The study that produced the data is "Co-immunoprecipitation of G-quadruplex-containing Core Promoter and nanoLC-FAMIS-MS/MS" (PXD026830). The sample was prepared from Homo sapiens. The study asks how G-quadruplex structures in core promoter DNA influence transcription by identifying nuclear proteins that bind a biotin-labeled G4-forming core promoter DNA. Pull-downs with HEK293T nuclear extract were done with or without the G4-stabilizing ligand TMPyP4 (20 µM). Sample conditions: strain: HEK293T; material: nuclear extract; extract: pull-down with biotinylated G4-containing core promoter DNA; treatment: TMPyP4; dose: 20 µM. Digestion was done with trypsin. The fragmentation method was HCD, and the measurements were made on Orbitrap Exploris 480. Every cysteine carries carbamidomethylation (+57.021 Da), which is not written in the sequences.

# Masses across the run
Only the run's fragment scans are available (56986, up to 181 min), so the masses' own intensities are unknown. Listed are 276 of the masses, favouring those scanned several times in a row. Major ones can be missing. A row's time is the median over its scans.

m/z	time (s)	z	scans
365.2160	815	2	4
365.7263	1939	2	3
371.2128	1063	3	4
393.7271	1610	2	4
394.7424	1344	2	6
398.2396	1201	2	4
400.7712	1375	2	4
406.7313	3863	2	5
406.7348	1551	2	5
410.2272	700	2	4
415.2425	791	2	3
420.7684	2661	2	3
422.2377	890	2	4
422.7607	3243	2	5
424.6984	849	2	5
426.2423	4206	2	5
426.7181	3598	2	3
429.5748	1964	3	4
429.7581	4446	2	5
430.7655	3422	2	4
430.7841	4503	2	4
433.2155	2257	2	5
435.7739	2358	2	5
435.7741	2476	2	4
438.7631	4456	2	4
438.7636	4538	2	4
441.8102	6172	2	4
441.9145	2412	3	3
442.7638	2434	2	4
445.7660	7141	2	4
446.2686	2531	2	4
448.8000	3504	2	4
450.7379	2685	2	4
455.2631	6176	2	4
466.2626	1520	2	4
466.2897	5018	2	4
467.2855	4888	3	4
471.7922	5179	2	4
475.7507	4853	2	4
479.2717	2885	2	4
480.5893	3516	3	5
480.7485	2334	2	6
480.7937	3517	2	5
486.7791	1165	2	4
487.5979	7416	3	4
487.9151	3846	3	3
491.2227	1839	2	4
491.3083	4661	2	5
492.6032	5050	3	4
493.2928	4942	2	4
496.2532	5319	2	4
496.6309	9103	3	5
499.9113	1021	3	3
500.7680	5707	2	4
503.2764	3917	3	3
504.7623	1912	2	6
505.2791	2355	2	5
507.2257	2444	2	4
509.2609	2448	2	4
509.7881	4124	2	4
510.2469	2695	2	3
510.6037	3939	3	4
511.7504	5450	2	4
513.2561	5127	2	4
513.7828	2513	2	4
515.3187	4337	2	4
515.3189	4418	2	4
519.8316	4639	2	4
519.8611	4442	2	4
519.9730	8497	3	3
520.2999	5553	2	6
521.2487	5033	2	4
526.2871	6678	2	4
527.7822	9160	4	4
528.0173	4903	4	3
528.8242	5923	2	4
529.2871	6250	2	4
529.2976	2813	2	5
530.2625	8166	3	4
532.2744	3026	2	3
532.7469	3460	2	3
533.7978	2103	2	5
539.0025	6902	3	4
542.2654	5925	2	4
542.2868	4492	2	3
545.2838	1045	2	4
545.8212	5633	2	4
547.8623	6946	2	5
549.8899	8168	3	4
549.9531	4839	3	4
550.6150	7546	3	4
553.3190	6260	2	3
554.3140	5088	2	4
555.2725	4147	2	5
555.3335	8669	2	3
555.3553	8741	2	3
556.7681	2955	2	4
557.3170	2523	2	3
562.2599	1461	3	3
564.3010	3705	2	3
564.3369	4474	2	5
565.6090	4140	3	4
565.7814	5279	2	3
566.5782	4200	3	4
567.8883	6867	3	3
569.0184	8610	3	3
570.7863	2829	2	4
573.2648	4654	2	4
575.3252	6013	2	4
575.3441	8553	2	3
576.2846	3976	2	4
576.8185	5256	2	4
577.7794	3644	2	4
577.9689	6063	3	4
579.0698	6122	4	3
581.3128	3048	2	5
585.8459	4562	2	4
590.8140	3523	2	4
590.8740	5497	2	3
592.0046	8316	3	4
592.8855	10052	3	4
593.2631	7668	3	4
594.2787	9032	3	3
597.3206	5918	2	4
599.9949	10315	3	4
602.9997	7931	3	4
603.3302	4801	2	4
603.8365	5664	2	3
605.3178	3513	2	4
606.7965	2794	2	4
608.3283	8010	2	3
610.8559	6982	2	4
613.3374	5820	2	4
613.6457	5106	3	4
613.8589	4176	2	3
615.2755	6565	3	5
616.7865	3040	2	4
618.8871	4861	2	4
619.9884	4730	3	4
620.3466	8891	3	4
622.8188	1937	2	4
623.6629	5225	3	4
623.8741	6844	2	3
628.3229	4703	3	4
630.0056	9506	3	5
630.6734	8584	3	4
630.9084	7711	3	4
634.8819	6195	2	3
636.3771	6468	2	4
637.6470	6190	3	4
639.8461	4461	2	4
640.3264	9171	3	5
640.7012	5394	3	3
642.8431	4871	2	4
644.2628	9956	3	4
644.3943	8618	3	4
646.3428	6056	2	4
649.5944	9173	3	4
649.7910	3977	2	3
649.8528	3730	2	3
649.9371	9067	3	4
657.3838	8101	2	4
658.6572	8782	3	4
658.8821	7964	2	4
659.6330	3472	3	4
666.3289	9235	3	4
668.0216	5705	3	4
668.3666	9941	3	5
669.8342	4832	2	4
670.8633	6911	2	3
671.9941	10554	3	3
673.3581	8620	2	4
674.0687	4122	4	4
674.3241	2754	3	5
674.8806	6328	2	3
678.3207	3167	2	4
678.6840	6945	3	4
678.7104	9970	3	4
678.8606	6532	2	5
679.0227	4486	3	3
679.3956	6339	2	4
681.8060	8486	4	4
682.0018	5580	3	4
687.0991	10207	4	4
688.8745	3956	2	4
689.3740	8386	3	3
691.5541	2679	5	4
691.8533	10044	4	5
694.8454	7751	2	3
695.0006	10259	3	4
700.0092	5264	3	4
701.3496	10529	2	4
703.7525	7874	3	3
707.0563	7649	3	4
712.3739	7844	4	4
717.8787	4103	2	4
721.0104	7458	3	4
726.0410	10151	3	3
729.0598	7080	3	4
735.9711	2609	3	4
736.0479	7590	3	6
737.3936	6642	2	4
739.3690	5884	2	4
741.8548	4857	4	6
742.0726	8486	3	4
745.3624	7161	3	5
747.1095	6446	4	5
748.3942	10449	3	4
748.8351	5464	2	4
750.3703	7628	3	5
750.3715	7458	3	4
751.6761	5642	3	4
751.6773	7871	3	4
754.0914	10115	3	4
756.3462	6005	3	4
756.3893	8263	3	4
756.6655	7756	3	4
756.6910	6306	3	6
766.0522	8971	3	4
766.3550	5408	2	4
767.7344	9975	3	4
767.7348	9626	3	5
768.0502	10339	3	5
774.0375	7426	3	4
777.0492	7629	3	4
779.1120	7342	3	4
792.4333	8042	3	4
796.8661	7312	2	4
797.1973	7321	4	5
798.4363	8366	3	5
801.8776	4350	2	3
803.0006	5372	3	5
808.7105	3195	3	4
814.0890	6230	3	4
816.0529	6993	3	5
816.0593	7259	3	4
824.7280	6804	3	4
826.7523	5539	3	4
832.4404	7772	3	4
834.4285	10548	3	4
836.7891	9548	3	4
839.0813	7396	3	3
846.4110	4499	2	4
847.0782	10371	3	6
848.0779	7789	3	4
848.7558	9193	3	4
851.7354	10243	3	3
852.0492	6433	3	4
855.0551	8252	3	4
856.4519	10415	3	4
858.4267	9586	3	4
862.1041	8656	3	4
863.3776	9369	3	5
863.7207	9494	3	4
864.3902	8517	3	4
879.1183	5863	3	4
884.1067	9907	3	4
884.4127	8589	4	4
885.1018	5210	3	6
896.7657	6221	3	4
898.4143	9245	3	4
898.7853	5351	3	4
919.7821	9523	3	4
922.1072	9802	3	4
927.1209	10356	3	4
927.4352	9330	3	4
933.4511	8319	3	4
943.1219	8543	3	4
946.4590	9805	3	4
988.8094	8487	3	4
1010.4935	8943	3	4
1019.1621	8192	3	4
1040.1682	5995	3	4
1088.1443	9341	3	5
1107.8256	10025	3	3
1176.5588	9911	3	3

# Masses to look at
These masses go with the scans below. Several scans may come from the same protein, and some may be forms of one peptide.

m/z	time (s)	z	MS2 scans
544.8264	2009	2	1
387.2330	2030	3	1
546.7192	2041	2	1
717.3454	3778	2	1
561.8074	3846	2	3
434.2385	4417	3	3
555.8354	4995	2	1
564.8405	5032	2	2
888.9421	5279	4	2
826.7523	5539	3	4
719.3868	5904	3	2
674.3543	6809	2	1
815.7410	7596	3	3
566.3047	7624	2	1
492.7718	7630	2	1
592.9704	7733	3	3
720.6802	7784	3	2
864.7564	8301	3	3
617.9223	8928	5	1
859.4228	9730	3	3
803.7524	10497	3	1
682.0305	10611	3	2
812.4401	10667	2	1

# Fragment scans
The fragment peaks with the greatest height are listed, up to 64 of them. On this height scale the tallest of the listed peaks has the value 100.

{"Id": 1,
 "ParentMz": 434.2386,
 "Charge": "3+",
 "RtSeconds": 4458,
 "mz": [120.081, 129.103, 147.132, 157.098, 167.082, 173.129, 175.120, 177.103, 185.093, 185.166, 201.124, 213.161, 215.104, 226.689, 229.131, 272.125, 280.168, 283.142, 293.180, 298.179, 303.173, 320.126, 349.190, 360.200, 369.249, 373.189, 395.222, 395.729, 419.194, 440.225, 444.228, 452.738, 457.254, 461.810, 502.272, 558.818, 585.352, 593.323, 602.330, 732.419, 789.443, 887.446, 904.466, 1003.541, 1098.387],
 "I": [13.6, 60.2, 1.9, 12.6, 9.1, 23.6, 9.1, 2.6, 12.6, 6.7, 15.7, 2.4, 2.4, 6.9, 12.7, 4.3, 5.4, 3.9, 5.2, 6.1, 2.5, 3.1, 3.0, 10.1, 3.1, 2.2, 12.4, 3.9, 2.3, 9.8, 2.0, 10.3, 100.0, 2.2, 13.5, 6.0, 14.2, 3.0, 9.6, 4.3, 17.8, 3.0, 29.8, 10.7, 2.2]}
Top candidate: PSLVDGFKPGQR
Match probability: 99%
Protein: DNA topoisomerase 2-beta (TOP2B, Q02880)
Fragment ions: imm(F) at 120.081, a2 at 157.098, b2-H2O at 167.082, int SL-CO at 173.129, y1 at 175.120, b2 at 185.093, int LV-CO at 185.166, int SL at 201.124, int LV at 213.161, int VD at 215.104, y4++ at 229.131, int VDG at 272.125, b3-H2O at 280.168, int PGQ at 283.142, y5++ at 293.180, b3 at 298.179, y2 at 303.173, int DGF at 320.126, y3 at 360.200, y7++ at 395.222, int VDGF at 419.194, y4-NH3 at 440.225, y8-NH3++ at 444.228, y8++ at 452.738, y4 at 457.254, y9++ at 502.272, y10++ at 558.818, y5 at 585.352, y11-H2O++ at 593.323, y11++ at 602.330, y6 at 732.419, y7 at 789.443, y8-NH3 at 887.446, y8 at 904.466, y9 at 1003.541

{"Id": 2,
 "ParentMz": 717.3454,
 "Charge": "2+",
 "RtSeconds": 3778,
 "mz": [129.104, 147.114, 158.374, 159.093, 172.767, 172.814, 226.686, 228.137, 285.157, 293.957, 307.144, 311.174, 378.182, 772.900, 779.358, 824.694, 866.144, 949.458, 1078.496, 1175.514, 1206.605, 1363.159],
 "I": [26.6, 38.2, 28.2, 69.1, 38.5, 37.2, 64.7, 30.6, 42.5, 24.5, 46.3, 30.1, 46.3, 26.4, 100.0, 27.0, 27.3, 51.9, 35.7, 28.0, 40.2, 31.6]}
Top candidate: INGAEGIGTGWACK
Match probability: 99%
Protein: DNA topoisomerase 2-beta (TOP2B, Q02880)
Fragment ions: y1-H2O at 129.104, y1 at 147.114, imm(W) at 159.093, b2 at 228.137, b3 at 285.157, y2 at 307.144, y3 at 378.182, y7 at 779.358, y9 at 949.458, y10 at 1078.496

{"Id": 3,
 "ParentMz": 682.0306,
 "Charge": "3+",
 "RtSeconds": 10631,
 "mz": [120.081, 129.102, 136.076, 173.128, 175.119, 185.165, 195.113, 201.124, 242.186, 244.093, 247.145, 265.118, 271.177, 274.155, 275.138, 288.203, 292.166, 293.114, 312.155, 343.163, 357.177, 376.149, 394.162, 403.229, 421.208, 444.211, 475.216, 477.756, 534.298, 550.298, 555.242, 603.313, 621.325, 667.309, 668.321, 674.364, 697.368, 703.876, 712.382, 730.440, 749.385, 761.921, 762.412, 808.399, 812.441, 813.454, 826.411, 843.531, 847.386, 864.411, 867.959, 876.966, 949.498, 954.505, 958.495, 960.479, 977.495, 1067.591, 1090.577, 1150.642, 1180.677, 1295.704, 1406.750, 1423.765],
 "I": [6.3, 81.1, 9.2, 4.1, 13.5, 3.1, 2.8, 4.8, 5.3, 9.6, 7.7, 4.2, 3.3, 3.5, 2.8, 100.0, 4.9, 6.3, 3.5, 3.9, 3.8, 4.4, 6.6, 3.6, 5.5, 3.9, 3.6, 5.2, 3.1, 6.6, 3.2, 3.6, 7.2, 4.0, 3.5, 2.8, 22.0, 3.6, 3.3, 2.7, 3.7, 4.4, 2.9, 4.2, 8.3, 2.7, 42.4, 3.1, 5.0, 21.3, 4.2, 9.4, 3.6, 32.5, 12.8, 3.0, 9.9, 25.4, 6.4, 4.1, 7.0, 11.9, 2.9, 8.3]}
Top candidate: KYETVQDILKEFFDLR
Match probability: 99%
Protein: DNA topoisomerase 2-beta (TOP2B, Q02880)
Fragment ions: imm(F) at 120.081, imm(Y) at 136.076, int TV-CO at 173.128, y1 at 175.119, int TV at 201.124, int LK at 242.186, int QD at 244.093, int YE-CO at 265.118, y2-NH3 at 271.177, b2-H2O at 274.155, b2-NH3 at 275.138, y2 at 288.203, b2 at 292.166, int YE at 293.114, int VQD at 343.163, int QDI at 357.177, int YET-H2O at 376.149, int YET at 394.162, y3 at 403.229, b3 at 421.208, int TVQD at 444.211, y7++ at 477.756, y8++ at 534.298, y4 at 550.298, b5-H2O at 603.313, b5 at 621.325, b11++ at 674.364, y5 at 697.368, y11-NH3++ at 703.876, y11++ at 712.382, b6 at 749.385, y12++ at 761.921, y6-H2O at 808.399, y13++ at 812.441, y6 at 826.411, b7-NH3 at 847.386, b7 at 864.411, y14-H2O++ at 867.959, y14++ at 876.966, y15-H2O++ at 949.498, y7 at 954.505, y15++ at 958.495, b8 at 977.495, y8 at 1067.591, b9 at 1090.577, y9 at 1180.677, y10 at 1295.704, y11 at 1423.765

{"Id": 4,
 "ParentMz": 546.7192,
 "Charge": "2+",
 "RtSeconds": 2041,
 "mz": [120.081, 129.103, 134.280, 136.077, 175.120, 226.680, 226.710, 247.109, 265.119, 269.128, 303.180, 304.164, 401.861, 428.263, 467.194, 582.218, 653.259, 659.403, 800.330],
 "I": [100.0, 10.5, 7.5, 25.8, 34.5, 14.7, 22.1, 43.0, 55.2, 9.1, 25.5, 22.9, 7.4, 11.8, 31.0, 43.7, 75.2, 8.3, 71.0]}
Top candidate: EYFADM[Dioxidation]ER
Match probability: 90%
Protein: DNA topoisomerase 2-beta (TOP2B, Q02880)
Fragment ions: imm(F) at 120.081, imm(Y) at 136.077, y1 at 175.120, a2 at 265.119, y2 at 304.164, y3 at 467.194, y4 at 582.218, y5 at 653.259, y6 at 800.330

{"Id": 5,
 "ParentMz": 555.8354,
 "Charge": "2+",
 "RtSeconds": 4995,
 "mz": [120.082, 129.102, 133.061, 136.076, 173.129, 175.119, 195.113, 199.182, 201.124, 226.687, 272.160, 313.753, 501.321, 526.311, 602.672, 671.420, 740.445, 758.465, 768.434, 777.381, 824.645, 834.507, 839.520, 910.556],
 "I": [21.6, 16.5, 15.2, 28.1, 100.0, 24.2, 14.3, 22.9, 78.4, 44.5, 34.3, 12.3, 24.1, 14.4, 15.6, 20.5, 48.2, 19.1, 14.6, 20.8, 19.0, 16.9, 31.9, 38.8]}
Top candidate: SLAVS[Dehydrated]GLGVIGR
Match probability: 90%
Protein: DNA topoisomerase 2-beta (TOP2B, Q02880)
Fragment ions: a2 at 173.129, y1 at 175.119, b2 at 201.124, b3 at 272.160, y5 at 501.321, y7 at 671.420, y8 at 740.445, y9 at 839.520, y10 at 910.556

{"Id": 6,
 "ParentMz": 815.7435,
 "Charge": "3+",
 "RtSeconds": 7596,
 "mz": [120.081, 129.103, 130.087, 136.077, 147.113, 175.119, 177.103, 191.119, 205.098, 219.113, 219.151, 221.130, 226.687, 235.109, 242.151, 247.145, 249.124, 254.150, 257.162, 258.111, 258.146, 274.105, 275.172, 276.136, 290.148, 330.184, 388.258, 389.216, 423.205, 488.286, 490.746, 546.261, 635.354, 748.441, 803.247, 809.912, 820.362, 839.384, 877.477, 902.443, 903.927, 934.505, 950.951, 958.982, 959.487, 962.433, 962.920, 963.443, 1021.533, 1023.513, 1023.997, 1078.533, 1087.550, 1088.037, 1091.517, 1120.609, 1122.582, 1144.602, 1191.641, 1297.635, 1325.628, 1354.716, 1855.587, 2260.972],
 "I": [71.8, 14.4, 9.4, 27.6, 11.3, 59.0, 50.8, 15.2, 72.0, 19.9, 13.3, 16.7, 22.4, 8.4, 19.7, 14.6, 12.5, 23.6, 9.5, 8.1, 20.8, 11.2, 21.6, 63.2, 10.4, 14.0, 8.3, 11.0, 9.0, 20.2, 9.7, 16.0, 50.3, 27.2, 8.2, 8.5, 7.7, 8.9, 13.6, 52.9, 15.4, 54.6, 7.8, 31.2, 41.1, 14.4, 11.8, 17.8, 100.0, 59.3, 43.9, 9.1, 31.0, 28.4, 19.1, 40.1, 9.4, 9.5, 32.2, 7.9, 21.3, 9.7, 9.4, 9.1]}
Top candidate: no reliable match

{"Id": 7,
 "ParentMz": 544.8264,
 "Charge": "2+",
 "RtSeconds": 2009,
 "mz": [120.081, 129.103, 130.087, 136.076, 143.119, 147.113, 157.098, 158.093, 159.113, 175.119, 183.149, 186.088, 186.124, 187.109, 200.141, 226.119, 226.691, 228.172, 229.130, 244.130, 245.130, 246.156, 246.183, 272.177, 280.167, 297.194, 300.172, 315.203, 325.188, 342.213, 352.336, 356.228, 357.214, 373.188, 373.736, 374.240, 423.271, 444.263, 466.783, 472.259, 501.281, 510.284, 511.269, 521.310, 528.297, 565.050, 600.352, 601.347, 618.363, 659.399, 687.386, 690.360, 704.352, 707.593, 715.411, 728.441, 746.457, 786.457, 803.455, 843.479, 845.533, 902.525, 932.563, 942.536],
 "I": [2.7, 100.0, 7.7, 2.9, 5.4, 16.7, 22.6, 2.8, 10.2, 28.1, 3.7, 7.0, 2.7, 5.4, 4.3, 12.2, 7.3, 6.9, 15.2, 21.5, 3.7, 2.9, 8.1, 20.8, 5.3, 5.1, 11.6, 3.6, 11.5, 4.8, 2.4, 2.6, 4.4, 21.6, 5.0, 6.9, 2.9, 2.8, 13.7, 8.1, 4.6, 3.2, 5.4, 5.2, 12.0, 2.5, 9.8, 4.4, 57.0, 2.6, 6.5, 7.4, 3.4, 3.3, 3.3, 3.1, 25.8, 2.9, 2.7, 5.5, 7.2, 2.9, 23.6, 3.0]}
Top candidate: GVSVKPFQVK
Match probability: 99%
Protein: DNA topoisomerase 2-beta (TOP2B, Q02880)
Fragment ions: imm(F) at 120.081, a2 at 129.103, y1-NH3 at 130.087, y1 at 147.113, b2 at 157.098, int VS-CO at 159.113, int VS at 187.109, b3-H2O at 226.119, y2-H2O at 228.172, b3 at 244.130, int PF at 245.130, y2 at 246.183, int SVK-H2O at 297.194, int SVK at 315.203, b4-H2O at 325.188, y3-H2O at 356.228, y3-NH3 at 357.214, int PFQ at 373.188, y6++ at 373.736, y3 at 374.240, y7++ at 423.271, y8++ at 466.783, int PFQV at 472.259, int KPFQ at 501.281, y4 at 521.310, y5 at 618.363, b7 at 715.411, y6 at 746.457, b8 at 843.479, y7 at 845.533, y8 at 932.563, b9 at 942.536

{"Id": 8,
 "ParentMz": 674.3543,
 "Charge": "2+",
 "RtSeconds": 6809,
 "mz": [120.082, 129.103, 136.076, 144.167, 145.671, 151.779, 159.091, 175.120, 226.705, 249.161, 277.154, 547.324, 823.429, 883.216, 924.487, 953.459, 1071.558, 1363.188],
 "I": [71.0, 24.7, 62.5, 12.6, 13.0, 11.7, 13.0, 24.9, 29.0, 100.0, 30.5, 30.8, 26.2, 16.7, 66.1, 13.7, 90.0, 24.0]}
Top candidate: YIFTM[Dioxidation]LSTLAR
Match probability: 90%
Protein: DNA topoisomerase 2-beta (TOP2B, Q02880)
Fragment ions: imm(F) at 120.082, imm(Y) at 136.076, y1 at 175.120, a2 at 249.161, b2 at 277.154, y5 at 547.324, y8 at 924.487, y9 at 1071.558

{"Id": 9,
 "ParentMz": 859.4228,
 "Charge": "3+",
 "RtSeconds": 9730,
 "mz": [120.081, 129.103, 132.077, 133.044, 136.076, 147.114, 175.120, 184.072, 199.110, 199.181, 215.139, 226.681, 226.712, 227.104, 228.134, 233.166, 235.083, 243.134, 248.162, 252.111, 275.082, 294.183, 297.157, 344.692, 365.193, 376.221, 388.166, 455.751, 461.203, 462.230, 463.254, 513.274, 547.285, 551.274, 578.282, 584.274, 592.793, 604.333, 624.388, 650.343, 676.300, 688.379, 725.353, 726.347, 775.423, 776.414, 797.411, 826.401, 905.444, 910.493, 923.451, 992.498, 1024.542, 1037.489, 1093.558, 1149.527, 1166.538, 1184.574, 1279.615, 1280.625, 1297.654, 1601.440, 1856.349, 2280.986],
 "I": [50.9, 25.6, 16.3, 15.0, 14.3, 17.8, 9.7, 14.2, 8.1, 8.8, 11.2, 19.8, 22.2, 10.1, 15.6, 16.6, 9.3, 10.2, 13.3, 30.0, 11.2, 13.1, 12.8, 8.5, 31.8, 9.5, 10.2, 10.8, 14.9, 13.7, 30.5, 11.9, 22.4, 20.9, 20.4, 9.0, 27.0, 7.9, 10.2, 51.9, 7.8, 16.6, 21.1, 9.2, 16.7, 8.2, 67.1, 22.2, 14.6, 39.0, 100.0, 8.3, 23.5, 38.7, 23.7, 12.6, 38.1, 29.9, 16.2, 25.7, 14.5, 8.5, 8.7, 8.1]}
Top candidate: NHIWVFINCLIENPTFDSQTK
Match probability: 99%
Protein: DNA topoisomerase 2-beta (TOP2B, Q02880)
Fragment ions: imm(F) at 120.081, y1-H2O at 129.103, imm(C(cam)) at 133.044, y1 at 147.114, int PT at 199.110, int IE-CO at 215.139, int IN at 228.134, b2-NH3 at 235.083, int IE at 243.134, y2 at 248.162, b2 at 252.111, int NC at 275.082, b3 at 365.193, y3 at 376.221, int INC at 388.166, b7++ at 455.751, int PTFD at 461.203, y8++ at 462.230, y4 at 463.254, b4 at 551.274, y5 at 578.282, b9-NH3++ at 584.274, b9++ at 592.793, b5 at 650.343, int PTFDSQ at 676.300, y6 at 725.353, b6 at 797.411, y7 at 826.401, y8-H2O at 905.444, b7 at 910.493, y8 at 923.451, b8 at 1024.542, y9 at 1037.489, y10-NH3 at 1149.527, y10 at 1166.538, b9 at 1184.574, y11 at 1279.615, b10-NH3 at 1280.625, b10 at 1297.654

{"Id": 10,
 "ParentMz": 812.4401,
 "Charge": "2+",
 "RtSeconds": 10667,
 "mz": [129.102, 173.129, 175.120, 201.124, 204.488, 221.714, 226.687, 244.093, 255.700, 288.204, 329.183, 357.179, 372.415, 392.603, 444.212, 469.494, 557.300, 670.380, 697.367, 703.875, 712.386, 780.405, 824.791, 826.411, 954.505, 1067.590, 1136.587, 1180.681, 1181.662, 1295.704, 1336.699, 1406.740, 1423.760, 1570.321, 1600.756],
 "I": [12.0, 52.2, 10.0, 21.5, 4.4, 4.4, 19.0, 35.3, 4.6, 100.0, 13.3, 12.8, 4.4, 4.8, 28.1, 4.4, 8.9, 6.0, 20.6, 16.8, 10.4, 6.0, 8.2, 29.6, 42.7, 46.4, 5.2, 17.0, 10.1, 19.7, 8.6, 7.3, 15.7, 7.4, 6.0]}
Against scan 3, this peptide measures about 420.20 Da lighter. Recurring here: scan 3's y5, y6, y7, y8, y9, y10, y11 and y11++. Shifted by that mass: that scan's b5 to 201.124 (b2 here), b6 to 329.183 (b3 here), b7 to 444.212 (b4 here), b8 to 557.300 (b5 here), b9 to 670.380 (b6 here).
Top candidate: TVQDILKEFFDLR
Match probability: 99%
Protein: DNA topoisomerase 2-beta (TOP2B, Q02880)
Fragment ions: a2 at 173.129, y1 at 175.120, b2 at 201.124, int QD at 244.093, y2 at 288.204, b3 at 329.183, int QDI at 357.179, b4 at 444.212, b5 at 557.300, b6 at 670.380, y5 at 697.367, y11-NH3++ at 703.875, y11++ at 712.386, y6 at 826.411, y7 at 954.505, y8 at 1067.590, y9 at 1180.681, y10 at 1295.704, y11-NH3 at 1406.740, y11 at 1423.760

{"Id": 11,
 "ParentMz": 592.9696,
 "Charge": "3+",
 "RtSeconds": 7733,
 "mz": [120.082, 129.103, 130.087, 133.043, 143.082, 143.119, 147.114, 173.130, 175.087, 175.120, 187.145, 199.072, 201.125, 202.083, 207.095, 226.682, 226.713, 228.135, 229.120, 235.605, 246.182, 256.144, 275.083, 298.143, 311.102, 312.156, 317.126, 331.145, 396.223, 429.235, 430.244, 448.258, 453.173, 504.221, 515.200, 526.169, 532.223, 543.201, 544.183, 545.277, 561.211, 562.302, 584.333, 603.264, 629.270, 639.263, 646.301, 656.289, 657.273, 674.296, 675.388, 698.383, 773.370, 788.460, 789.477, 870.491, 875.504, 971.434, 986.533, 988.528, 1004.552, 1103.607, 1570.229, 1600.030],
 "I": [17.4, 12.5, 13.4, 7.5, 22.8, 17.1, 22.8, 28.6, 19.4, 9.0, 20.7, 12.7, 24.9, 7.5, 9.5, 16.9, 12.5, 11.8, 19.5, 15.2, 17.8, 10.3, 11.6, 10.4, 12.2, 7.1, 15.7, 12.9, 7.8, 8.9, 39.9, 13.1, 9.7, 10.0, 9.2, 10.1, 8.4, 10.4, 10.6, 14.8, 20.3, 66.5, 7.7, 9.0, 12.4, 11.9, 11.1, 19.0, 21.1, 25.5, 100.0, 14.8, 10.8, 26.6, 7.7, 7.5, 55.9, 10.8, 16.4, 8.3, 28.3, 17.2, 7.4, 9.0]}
Top candidate: AASNCGIVESILNW[Oxidation]VK
Match probability: 90%
Protein: DNA topoisomerase 2-beta (TOP2B, Q02880)
Fragment ions: y1-H2O at 129.103, y1-NH3 at 130.087, imm(C(cam)) at 133.043, b2 at 143.082, y1 at 147.114, int SI-CO at 173.130, int SI at 201.125, int SN at 202.083, int LN at 228.135, int VE at 229.120, y2 at 246.182, int NC at 275.083, int NW[Oxidation] at 317.126, int CGI at 331.145, int IVES at 429.235, y3-H2O at 430.244, y3 at 448.258, b6-H2O at 543.201, b6-NH3 at 544.183, y4-NH3 at 545.277, b6 at 561.211, y4 at 562.302, a7 at 646.301, b7-H2O at 656.289, b7-NH3 at 657.273, b7 at 674.296, y5 at 675.388, b8 at 773.370, y7 at 875.504, b10-H2O at 971.434, y8-H2O at 986.533, y8 at 1004.552, y9 at 1103.607

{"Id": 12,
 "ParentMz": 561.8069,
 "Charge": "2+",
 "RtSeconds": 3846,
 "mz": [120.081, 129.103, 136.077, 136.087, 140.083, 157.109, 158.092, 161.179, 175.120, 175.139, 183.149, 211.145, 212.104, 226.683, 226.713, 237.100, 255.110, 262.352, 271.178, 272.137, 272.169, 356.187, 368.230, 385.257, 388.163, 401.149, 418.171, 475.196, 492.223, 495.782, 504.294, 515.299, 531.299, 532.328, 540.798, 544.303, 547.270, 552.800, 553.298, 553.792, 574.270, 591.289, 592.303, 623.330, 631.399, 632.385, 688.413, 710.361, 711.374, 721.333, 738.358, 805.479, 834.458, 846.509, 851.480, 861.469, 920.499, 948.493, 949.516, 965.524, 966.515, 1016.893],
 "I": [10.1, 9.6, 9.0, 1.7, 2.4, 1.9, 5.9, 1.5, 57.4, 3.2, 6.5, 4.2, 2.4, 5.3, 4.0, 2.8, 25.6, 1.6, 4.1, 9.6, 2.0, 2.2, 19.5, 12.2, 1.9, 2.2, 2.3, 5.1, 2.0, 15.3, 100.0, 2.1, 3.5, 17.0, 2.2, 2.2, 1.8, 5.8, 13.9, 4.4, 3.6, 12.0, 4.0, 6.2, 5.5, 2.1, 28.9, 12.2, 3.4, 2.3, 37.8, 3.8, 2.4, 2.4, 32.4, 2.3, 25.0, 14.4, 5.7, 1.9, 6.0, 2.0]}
Top candidate: DRYGVFPLR
Match probability: 99%
Protein: DNA topoisomerase 2-beta (TOP2B, Q02880)
Fragment ions: imm(F) at 120.081, imm(Y) at 136.077, y1-H2O at 157.109, y1-NH3 at 158.092, y1 at 175.120, int PL-CO at 183.149, int PL at 211.145, b2-NH3 at 255.110, y2-NH3 at 271.178, b2 at 272.137, y3-NH3 at 368.230, y3 at 385.257, b3-NH3 at 418.171, b4-NH3 at 475.196, b4 at 492.223, y8-NH3++ at 495.782, y8++ at 504.294, y4-NH3 at 515.299, y4 at 532.328, parent-H2O++ at 552.800, parent-NH3++ at 553.298, b5-NH3 at 574.270, b5 at 591.289, y5 at 631.399, y6 at 688.413, a6 at 710.361, b6-NH3 at 721.333, b6 at 738.358, y7-NH3 at 834.458, y7 at 851.480, a8 at 920.499, b8 at 948.493

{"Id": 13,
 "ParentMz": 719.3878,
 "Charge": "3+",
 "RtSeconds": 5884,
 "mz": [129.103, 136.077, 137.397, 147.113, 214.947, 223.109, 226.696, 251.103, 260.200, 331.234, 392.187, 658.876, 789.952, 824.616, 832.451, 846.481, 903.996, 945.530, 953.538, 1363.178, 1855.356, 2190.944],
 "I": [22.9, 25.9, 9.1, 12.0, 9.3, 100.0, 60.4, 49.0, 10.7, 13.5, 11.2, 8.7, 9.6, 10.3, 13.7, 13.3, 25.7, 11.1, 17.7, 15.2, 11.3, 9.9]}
Top candidate: SYVDLYVKDKLDETGVALK
Match probability: 99%
Protein: DNA topoisomerase 2-beta (TOP2B, Q02880)
Fragment ions: y1-H2O at 129.103, imm(Y) at 136.077, y1 at 147.113, a2 at 223.109, b2 at 251.103, y2 at 260.200, y3 at 331.234, y12++ at 658.876, y14++ at 789.952, y8 at 832.451, y15++ at 846.481, y16++ at 903.996, y9 at 945.530, y17++ at 953.538

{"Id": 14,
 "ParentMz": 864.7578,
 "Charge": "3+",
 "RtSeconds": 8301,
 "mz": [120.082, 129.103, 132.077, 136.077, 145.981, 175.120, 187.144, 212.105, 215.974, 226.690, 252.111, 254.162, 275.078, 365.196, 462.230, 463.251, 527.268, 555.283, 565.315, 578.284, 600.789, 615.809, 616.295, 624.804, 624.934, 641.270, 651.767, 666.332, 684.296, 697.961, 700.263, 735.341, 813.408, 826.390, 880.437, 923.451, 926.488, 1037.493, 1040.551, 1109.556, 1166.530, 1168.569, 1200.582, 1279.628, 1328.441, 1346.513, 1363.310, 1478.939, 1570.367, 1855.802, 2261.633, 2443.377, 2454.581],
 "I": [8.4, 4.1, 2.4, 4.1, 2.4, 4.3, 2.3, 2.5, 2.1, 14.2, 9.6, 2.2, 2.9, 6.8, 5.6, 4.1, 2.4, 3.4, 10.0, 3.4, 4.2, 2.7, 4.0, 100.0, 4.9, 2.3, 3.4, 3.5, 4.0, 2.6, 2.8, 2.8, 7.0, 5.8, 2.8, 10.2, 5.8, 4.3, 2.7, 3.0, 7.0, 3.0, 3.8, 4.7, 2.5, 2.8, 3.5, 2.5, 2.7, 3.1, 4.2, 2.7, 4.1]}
Compared with scan 9, the neutral mass is about 16.00 Da heavier. The peaks in common include that scan's y4, y5, y7, y8, y8++, y9, y10 and y11. Shifted by that mass, divided by the ion's charge: scan 9's b6 to 813.408, b7 to 926.488, b8 to 1040.551, b9 to 1200.582, b9++ to 600.789.
Top candidate: NHIW[Oxidation]VFINCLIENPTFDSQTK
Match probability: 75%
Protein: DNA topoisomerase 2-beta (TOP2B, Q02880), if the peptide is right
Fragment ions: imm(F) at 120.082, y1-H2O at 129.103, b2 at 252.111, b3 at 365.196, y8++ at 462.230, y4 at 463.251, y5 at 578.284, b9++ at 600.789, b5 at 666.332, b6 at 813.408, y7 at 826.390, y8 at 923.451, b7 at 926.488, y9 at 1037.493, b8 at 1040.551, y10 at 1166.530, b9 at 1200.582, y11 at 1279.628

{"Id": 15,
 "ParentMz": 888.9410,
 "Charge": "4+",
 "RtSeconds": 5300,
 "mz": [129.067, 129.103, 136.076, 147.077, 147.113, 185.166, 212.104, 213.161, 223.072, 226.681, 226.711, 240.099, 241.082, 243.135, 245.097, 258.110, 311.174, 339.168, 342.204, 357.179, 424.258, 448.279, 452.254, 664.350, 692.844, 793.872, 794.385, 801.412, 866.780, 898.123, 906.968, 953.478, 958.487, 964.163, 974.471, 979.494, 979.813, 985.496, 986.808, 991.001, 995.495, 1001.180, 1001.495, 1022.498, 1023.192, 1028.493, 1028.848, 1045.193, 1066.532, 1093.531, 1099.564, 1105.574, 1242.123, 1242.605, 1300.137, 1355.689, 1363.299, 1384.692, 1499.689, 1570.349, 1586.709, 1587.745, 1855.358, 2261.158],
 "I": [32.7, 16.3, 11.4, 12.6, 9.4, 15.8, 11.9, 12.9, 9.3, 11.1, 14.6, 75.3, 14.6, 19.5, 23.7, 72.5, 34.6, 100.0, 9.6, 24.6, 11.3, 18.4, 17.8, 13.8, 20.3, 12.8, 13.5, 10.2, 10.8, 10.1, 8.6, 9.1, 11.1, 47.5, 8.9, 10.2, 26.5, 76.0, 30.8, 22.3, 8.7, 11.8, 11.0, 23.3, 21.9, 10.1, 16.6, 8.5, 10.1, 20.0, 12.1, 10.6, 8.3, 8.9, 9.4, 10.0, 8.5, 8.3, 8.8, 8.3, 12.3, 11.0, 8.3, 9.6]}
Top candidate: EQVLEPM[Oxidation]LNGTDKTPALISDYKEYHTDTTVK
Match probability: 99%
Protein: DNA topoisomerase 2-beta (TOP2B, Q02880)
Fragment ions: y1-H2O at 129.103, imm(Y) at 136.076, y1 at 147.113, int VL-CO at 185.166, int VL at 213.161, b2-H2O at 240.099, b2-NH3 at 241.082, int LE at 243.135, int PM[Oxidation] at 245.097, b2 at 258.110, b3-H2O at 339.168, int VLE at 342.204, b3 at 357.179, y4 at 448.279, b4-H2O at 452.254, y6 at 664.350, y11++ at 692.844, y13++ at 793.872, y7 at 801.412, y15++ at 906.968, y26+++ at 985.496, y17++ at 991.001, y27+++ at 1028.493, y9 at 1093.531, y19++ at 1105.574, y22++ at 1242.123, y24++ at 1355.689, y11 at 1384.692

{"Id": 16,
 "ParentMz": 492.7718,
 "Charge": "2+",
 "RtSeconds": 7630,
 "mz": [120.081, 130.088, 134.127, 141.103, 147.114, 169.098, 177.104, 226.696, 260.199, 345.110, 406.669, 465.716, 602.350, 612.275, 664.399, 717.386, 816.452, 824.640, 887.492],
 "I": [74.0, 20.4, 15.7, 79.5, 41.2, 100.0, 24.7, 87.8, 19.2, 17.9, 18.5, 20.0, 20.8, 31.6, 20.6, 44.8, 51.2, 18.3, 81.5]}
Top candidate: PAVDDNLLK
Match probability: 99%
Protein: DNA topoisomerase 2-beta (TOP2B, Q02880)
Fragment ions: y1-NH3 at 130.088, a2 at 141.103, y1 at 147.114, b2 at 169.098, y2 at 260.199, int DDN at 345.110, y5 at 602.350, b6 at 612.275, y6 at 717.386, y7 at 816.452, y8 at 887.492

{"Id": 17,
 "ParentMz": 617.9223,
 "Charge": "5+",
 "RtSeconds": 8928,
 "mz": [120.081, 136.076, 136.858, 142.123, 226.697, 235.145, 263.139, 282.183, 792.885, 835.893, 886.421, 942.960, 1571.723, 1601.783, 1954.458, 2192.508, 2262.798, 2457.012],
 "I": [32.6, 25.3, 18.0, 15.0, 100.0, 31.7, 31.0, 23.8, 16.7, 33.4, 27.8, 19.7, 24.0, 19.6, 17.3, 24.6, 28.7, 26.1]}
Top candidate: VYVPALIFGQLLTSSNYDDDEKKVTGGR
Match probability: 60%
Protein: DNA topoisomerase 2-beta (TOP2B, Q02880), if the peptide is right
Fragment ions: imm(F) at 120.081, imm(Y) at 136.076, a2 at 235.145, b2 at 263.139, int PAL at 282.183, y15++ at 835.893, y16++ at 886.421, y17++ at 942.960

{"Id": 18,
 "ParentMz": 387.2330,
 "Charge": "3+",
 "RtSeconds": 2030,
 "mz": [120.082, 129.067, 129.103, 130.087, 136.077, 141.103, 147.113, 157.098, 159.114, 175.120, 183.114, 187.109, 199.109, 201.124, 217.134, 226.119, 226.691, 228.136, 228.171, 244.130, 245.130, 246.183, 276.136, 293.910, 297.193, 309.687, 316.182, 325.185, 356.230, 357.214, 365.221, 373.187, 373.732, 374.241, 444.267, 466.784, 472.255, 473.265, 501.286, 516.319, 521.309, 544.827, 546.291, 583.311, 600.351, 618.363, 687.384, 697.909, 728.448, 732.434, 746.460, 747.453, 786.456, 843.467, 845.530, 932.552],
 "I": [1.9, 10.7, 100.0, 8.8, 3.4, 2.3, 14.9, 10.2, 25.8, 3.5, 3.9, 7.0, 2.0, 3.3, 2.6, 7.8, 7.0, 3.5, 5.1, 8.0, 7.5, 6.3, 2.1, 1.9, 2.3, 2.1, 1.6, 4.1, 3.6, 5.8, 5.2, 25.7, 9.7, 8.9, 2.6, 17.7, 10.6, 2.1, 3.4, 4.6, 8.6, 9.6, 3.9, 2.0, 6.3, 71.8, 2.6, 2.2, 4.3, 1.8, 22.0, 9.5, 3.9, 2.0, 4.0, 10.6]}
Compared with scan 7, this peptide measures about 71.04 Da heavier. The peaks in common include that scan's y3, y4, y5, y6, y6++, y7, y8 and y8++. Moved by the same mass: that scan's b2 to 228.136 (b3 here), b7 to 786.456 (b8 here).
Top candidate: AGVSVKPFQVK
Match probability: 99%
Protein: DNA topoisomerase 2-beta (TOP2B, Q02880)
Fragment ions: imm(F) at 120.082, b2 at 129.067, y1-H2O at 129.103, y1-NH3 at 130.087, y1 at 147.113, int GV at 157.098, int VS-CO at 159.114, int VS at 187.109, int PF-CO at 217.134, int GVS-H2O at 226.119, b3 at 228.136, y2-H2O at 228.171, int GVS at 244.130, int PF at 245.130, y2 at 246.183, int FQ at 276.136, y5++ at 309.687, y3-H2O at 356.230, y3-NH3 at 357.214, y6-NH3++ at 365.221, int PFQ at 373.187, y6++ at 373.732, y3 at 374.241, y8++ at 466.784, int PFQV at 472.255, int KPFQ at 501.286, y9++ at 516.319, y4 at 521.309, y10++ at 544.827, y5 at 618.363, y6 at 746.460, b8 at 786.456, y7 at 845.530, y8 at 932.552

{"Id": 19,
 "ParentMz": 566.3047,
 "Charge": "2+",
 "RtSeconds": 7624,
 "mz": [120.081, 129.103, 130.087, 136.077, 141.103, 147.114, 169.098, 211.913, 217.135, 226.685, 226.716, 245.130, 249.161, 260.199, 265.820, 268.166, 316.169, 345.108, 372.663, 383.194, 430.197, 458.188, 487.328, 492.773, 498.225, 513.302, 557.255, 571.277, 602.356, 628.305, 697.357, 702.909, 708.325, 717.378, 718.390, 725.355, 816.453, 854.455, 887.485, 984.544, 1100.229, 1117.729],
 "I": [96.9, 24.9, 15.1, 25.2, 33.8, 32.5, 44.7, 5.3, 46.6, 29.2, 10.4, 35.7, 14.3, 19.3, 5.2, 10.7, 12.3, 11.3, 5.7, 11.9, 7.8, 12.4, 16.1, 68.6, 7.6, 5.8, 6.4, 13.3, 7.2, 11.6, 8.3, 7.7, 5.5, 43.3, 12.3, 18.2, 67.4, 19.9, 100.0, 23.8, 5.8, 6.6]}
Compared with scan 16, the neutral mass is about 147.07 Da heavier. The peaks in common include scan 16's y1, y2, y5, y6, y7 and y8. Shifted by that mass: scan 16's b2 to 316.169 (b3 here).
Top candidate: FPAVDDNLLK
Match probability: 99%
Protein: DNA topoisomerase 2-beta (TOP2B, Q02880)
Fragment ions: imm(F) at 120.081, y1-H2O at 129.103, y1-NH3 at 130.087, int PA-CO at 141.103, y1 at 147.114, int PA at 169.098, a2 at 217.135, b2 at 245.130, y2 at 260.199, int PAV at 268.166, b3 at 316.169, int DDN at 345.108, int PAVD at 383.194, y4 at 487.328, y9++ at 492.773, int PAVDD at 498.225, y5 at 602.356, y6 at 717.378, y7 at 816.453, y8 at 887.485, y9 at 984.544

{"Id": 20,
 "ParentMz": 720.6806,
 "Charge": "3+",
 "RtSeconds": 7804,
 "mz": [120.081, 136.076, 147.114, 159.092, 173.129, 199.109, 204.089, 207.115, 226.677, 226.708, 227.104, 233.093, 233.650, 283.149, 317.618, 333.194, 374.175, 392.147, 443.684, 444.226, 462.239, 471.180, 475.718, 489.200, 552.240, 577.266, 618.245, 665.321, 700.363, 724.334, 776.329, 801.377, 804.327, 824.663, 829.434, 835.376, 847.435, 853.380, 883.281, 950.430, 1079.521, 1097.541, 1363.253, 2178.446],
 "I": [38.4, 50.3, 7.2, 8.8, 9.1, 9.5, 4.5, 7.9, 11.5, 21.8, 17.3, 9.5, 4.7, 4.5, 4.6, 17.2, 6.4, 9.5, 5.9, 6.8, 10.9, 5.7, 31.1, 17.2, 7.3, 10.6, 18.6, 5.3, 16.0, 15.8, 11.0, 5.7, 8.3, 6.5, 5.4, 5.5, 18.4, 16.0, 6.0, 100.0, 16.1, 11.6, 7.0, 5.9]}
Top candidate: NKQELSFYSIPEFDEWK
Match probability: 99%
Protein: DNA topoisomerase 2-beta (TOP2B, Q02880)
Fragment ions: imm(F) at 120.081, imm(Y) at 136.076, y1 at 147.114, imm(W) at 159.092, int PE-CO at 199.109, int PE at 227.104, y2 at 333.194, int PEF at 374.175, int EFD at 392.147, y3-H2O at 444.226, y3 at 462.239, y7++ at 475.718, int PEFD at 489.200, y4 at 577.266, int PEFDE at 618.245, b6 at 700.363, y5 at 724.334, int PEFDEW at 804.327, b7-H2O at 829.434, y6-H2O at 835.376, b7 at 847.435, y6 at 853.380, y7 at 950.430, b9-H2O at 1079.521, b9 at 1097.541

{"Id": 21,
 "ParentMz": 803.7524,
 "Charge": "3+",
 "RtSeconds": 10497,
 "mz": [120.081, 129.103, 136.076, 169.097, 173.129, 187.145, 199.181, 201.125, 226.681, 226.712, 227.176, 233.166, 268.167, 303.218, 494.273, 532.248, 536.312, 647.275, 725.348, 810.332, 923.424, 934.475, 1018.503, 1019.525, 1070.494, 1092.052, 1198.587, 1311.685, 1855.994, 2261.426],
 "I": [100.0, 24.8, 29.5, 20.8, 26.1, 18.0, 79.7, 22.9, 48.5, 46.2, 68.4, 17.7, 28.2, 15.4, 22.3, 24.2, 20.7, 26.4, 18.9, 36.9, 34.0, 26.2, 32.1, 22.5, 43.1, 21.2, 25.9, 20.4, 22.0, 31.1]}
Top candidate: LLFPAVDDNLLKFLYDDNQR
Match probability: 99%
Protein: DNA topoisomerase 2-beta (TOP2B, Q02880)
Fragment ions: imm(F) at 120.081, imm(Y) at 136.076, int PA at 169.097, a2 at 199.181, b2 at 227.176, int PAV at 268.167, y4 at 532.248, y5 at 647.275, y6 at 810.332, y7 at 923.424, y15++ at 934.475, y17++ at 1018.503, y8 at 1070.494, y18++ at 1092.052, y9 at 1198.587, y10 at 1311.685

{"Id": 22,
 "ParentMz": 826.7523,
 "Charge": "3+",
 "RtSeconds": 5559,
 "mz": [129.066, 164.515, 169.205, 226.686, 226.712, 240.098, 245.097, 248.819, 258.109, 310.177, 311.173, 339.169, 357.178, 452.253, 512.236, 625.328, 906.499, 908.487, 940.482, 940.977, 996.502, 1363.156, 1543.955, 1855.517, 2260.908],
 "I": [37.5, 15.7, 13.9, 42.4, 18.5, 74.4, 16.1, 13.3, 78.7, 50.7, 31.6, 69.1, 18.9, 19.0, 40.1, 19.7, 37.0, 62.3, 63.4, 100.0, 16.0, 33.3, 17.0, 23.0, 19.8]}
Top candidate: EQVLEPM[Oxidation]LNGTDKTPALISDYK
Match probability: 90%
Protein: DNA topoisomerase 2-beta (TOP2B, Q02880)
Fragment ions: b2-H2O at 240.098, int PM[Oxidation] at 245.097, b2 at 258.109, y2 at 310.177, b3-H2O at 339.169, b3 at 357.178, b4-H2O at 452.253, y4 at 512.236, y5 at 625.328, y8 at 906.499, y17-CH4SO++ at 908.487, y17++ at 940.482, y17++ 13C at 940.977

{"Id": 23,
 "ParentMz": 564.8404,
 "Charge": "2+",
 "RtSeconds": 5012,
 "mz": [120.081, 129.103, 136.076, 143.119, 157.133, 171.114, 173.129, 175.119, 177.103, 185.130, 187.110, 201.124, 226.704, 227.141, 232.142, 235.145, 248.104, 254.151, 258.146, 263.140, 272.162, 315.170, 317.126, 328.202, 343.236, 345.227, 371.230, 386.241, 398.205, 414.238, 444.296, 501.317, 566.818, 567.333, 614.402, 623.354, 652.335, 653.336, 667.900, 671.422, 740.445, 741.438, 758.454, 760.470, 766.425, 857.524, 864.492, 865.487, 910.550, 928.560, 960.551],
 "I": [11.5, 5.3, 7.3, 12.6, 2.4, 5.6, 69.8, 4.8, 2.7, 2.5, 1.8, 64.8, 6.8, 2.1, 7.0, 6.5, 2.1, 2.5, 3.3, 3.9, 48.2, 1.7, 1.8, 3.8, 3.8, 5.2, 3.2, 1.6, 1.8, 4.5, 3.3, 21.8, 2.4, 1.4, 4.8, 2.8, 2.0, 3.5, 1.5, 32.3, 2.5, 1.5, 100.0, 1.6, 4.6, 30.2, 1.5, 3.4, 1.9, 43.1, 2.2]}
Compared with scan 5, the neutral mass is about 18.01 Da heavier. The peaks in common include that scan's b2, b3, y1, y5 and y7. Moved by the same mass: that scan's y8 to 758.454, y9 to 857.524, y10 to 928.560.
Top candidate: SLAVSGLGVIGR
Match probability: 99%
Protein: DNA topoisomerase 2-beta (TOP2B, Q02880)
Fragment ions: int AV-CO at 143.119, int LA-CO at 157.133, int AV at 171.114, a2 at 173.129, y1 at 175.119, int LA at 185.130, int VS at 187.110, b2 at 201.124, y2 at 232.142, b3-H2O at 254.151, int AVS at 258.146, b3 at 272.162, int AVSG at 315.170, y3-NH3 at 328.202, a4 at 343.236, y3 at 345.227, b4 at 371.230, y4 at 444.296, y5 at 501.317, y6 at 614.402, y7 at 671.422, y8-H2O at 740.445, y8 at 758.454, y9 at 857.524, y10-H2O at 910.550, y10 at 928.560

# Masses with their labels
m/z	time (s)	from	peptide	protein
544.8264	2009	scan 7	GVSVKPFQVK	TOP2B
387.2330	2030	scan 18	AGVSVKPFQVK	TOP2B
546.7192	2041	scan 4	EYFADM[Dioxidation]ER	TOP2B
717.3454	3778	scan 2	INGAEGIGTGWACK	TOP2B
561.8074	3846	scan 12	DRYGVFPLR	TOP2B
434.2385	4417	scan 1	PSLVDGFKPGQR	TOP2B
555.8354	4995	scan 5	SLAVS[Dehydrated]GLGVIGR	TOP2B
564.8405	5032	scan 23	SLAVSGLGVIGR	TOP2B
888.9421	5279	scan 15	EQVLEPM[Oxidation]LNGTDKTPALISDYKEYHTDTTVK	TOP2B
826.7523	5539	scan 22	EQVLEPM[Oxidation]LNGTDKTPALISDYK	TOP2B
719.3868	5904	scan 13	SYVDLYVKDKLDETGVALK	TOP2B
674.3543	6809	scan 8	YIFTM[Dioxidation]LSTLAR	TOP2B
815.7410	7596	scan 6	unassigned	-
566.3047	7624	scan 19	FPAVDDNLLK	TOP2B
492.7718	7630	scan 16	PAVDDNLLK	TOP2B
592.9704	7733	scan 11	AASNCGIVESILNW[Oxidation]VK	TOP2B
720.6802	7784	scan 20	NKQELSFYSIPEFDEWK	TOP2B
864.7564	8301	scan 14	NHIW[Oxidation]VFINCLIENPTFDSQTK (uncertain)	TOP2B, if the peptide is right
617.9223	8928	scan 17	VYVPALIFGQLLTSSNYDDDEKKVTGGR (uncertain)	TOP2B, if the peptide is right
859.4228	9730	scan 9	NHIWVFINCLIENPTFDSQTK	TOP2B
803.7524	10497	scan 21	LLFPAVDDNLLKFLYDDNQR	TOP2B
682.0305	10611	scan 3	KYETVQDILKEFFDLR	TOP2B
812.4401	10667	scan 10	TVQDILKEFFDLR	TOP2B

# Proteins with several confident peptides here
- Scans 1, 2, 3, 4, 5, 7, 8, 9, 10, 11, 12, 13, 15, 16, 18, 19, 20, 21, 22 and 23: 19 peptides of DNA topoisomerase 2-beta (TOP2B, Q02880). These scans cover residues 290-308, 368-399, 422-437, 488-508, 604-620, 647-654, 737-748, 826-856, 871-884, 958-988 and 1032-1047 of its 1626 residues. Scans 14 and 17 may belong here too.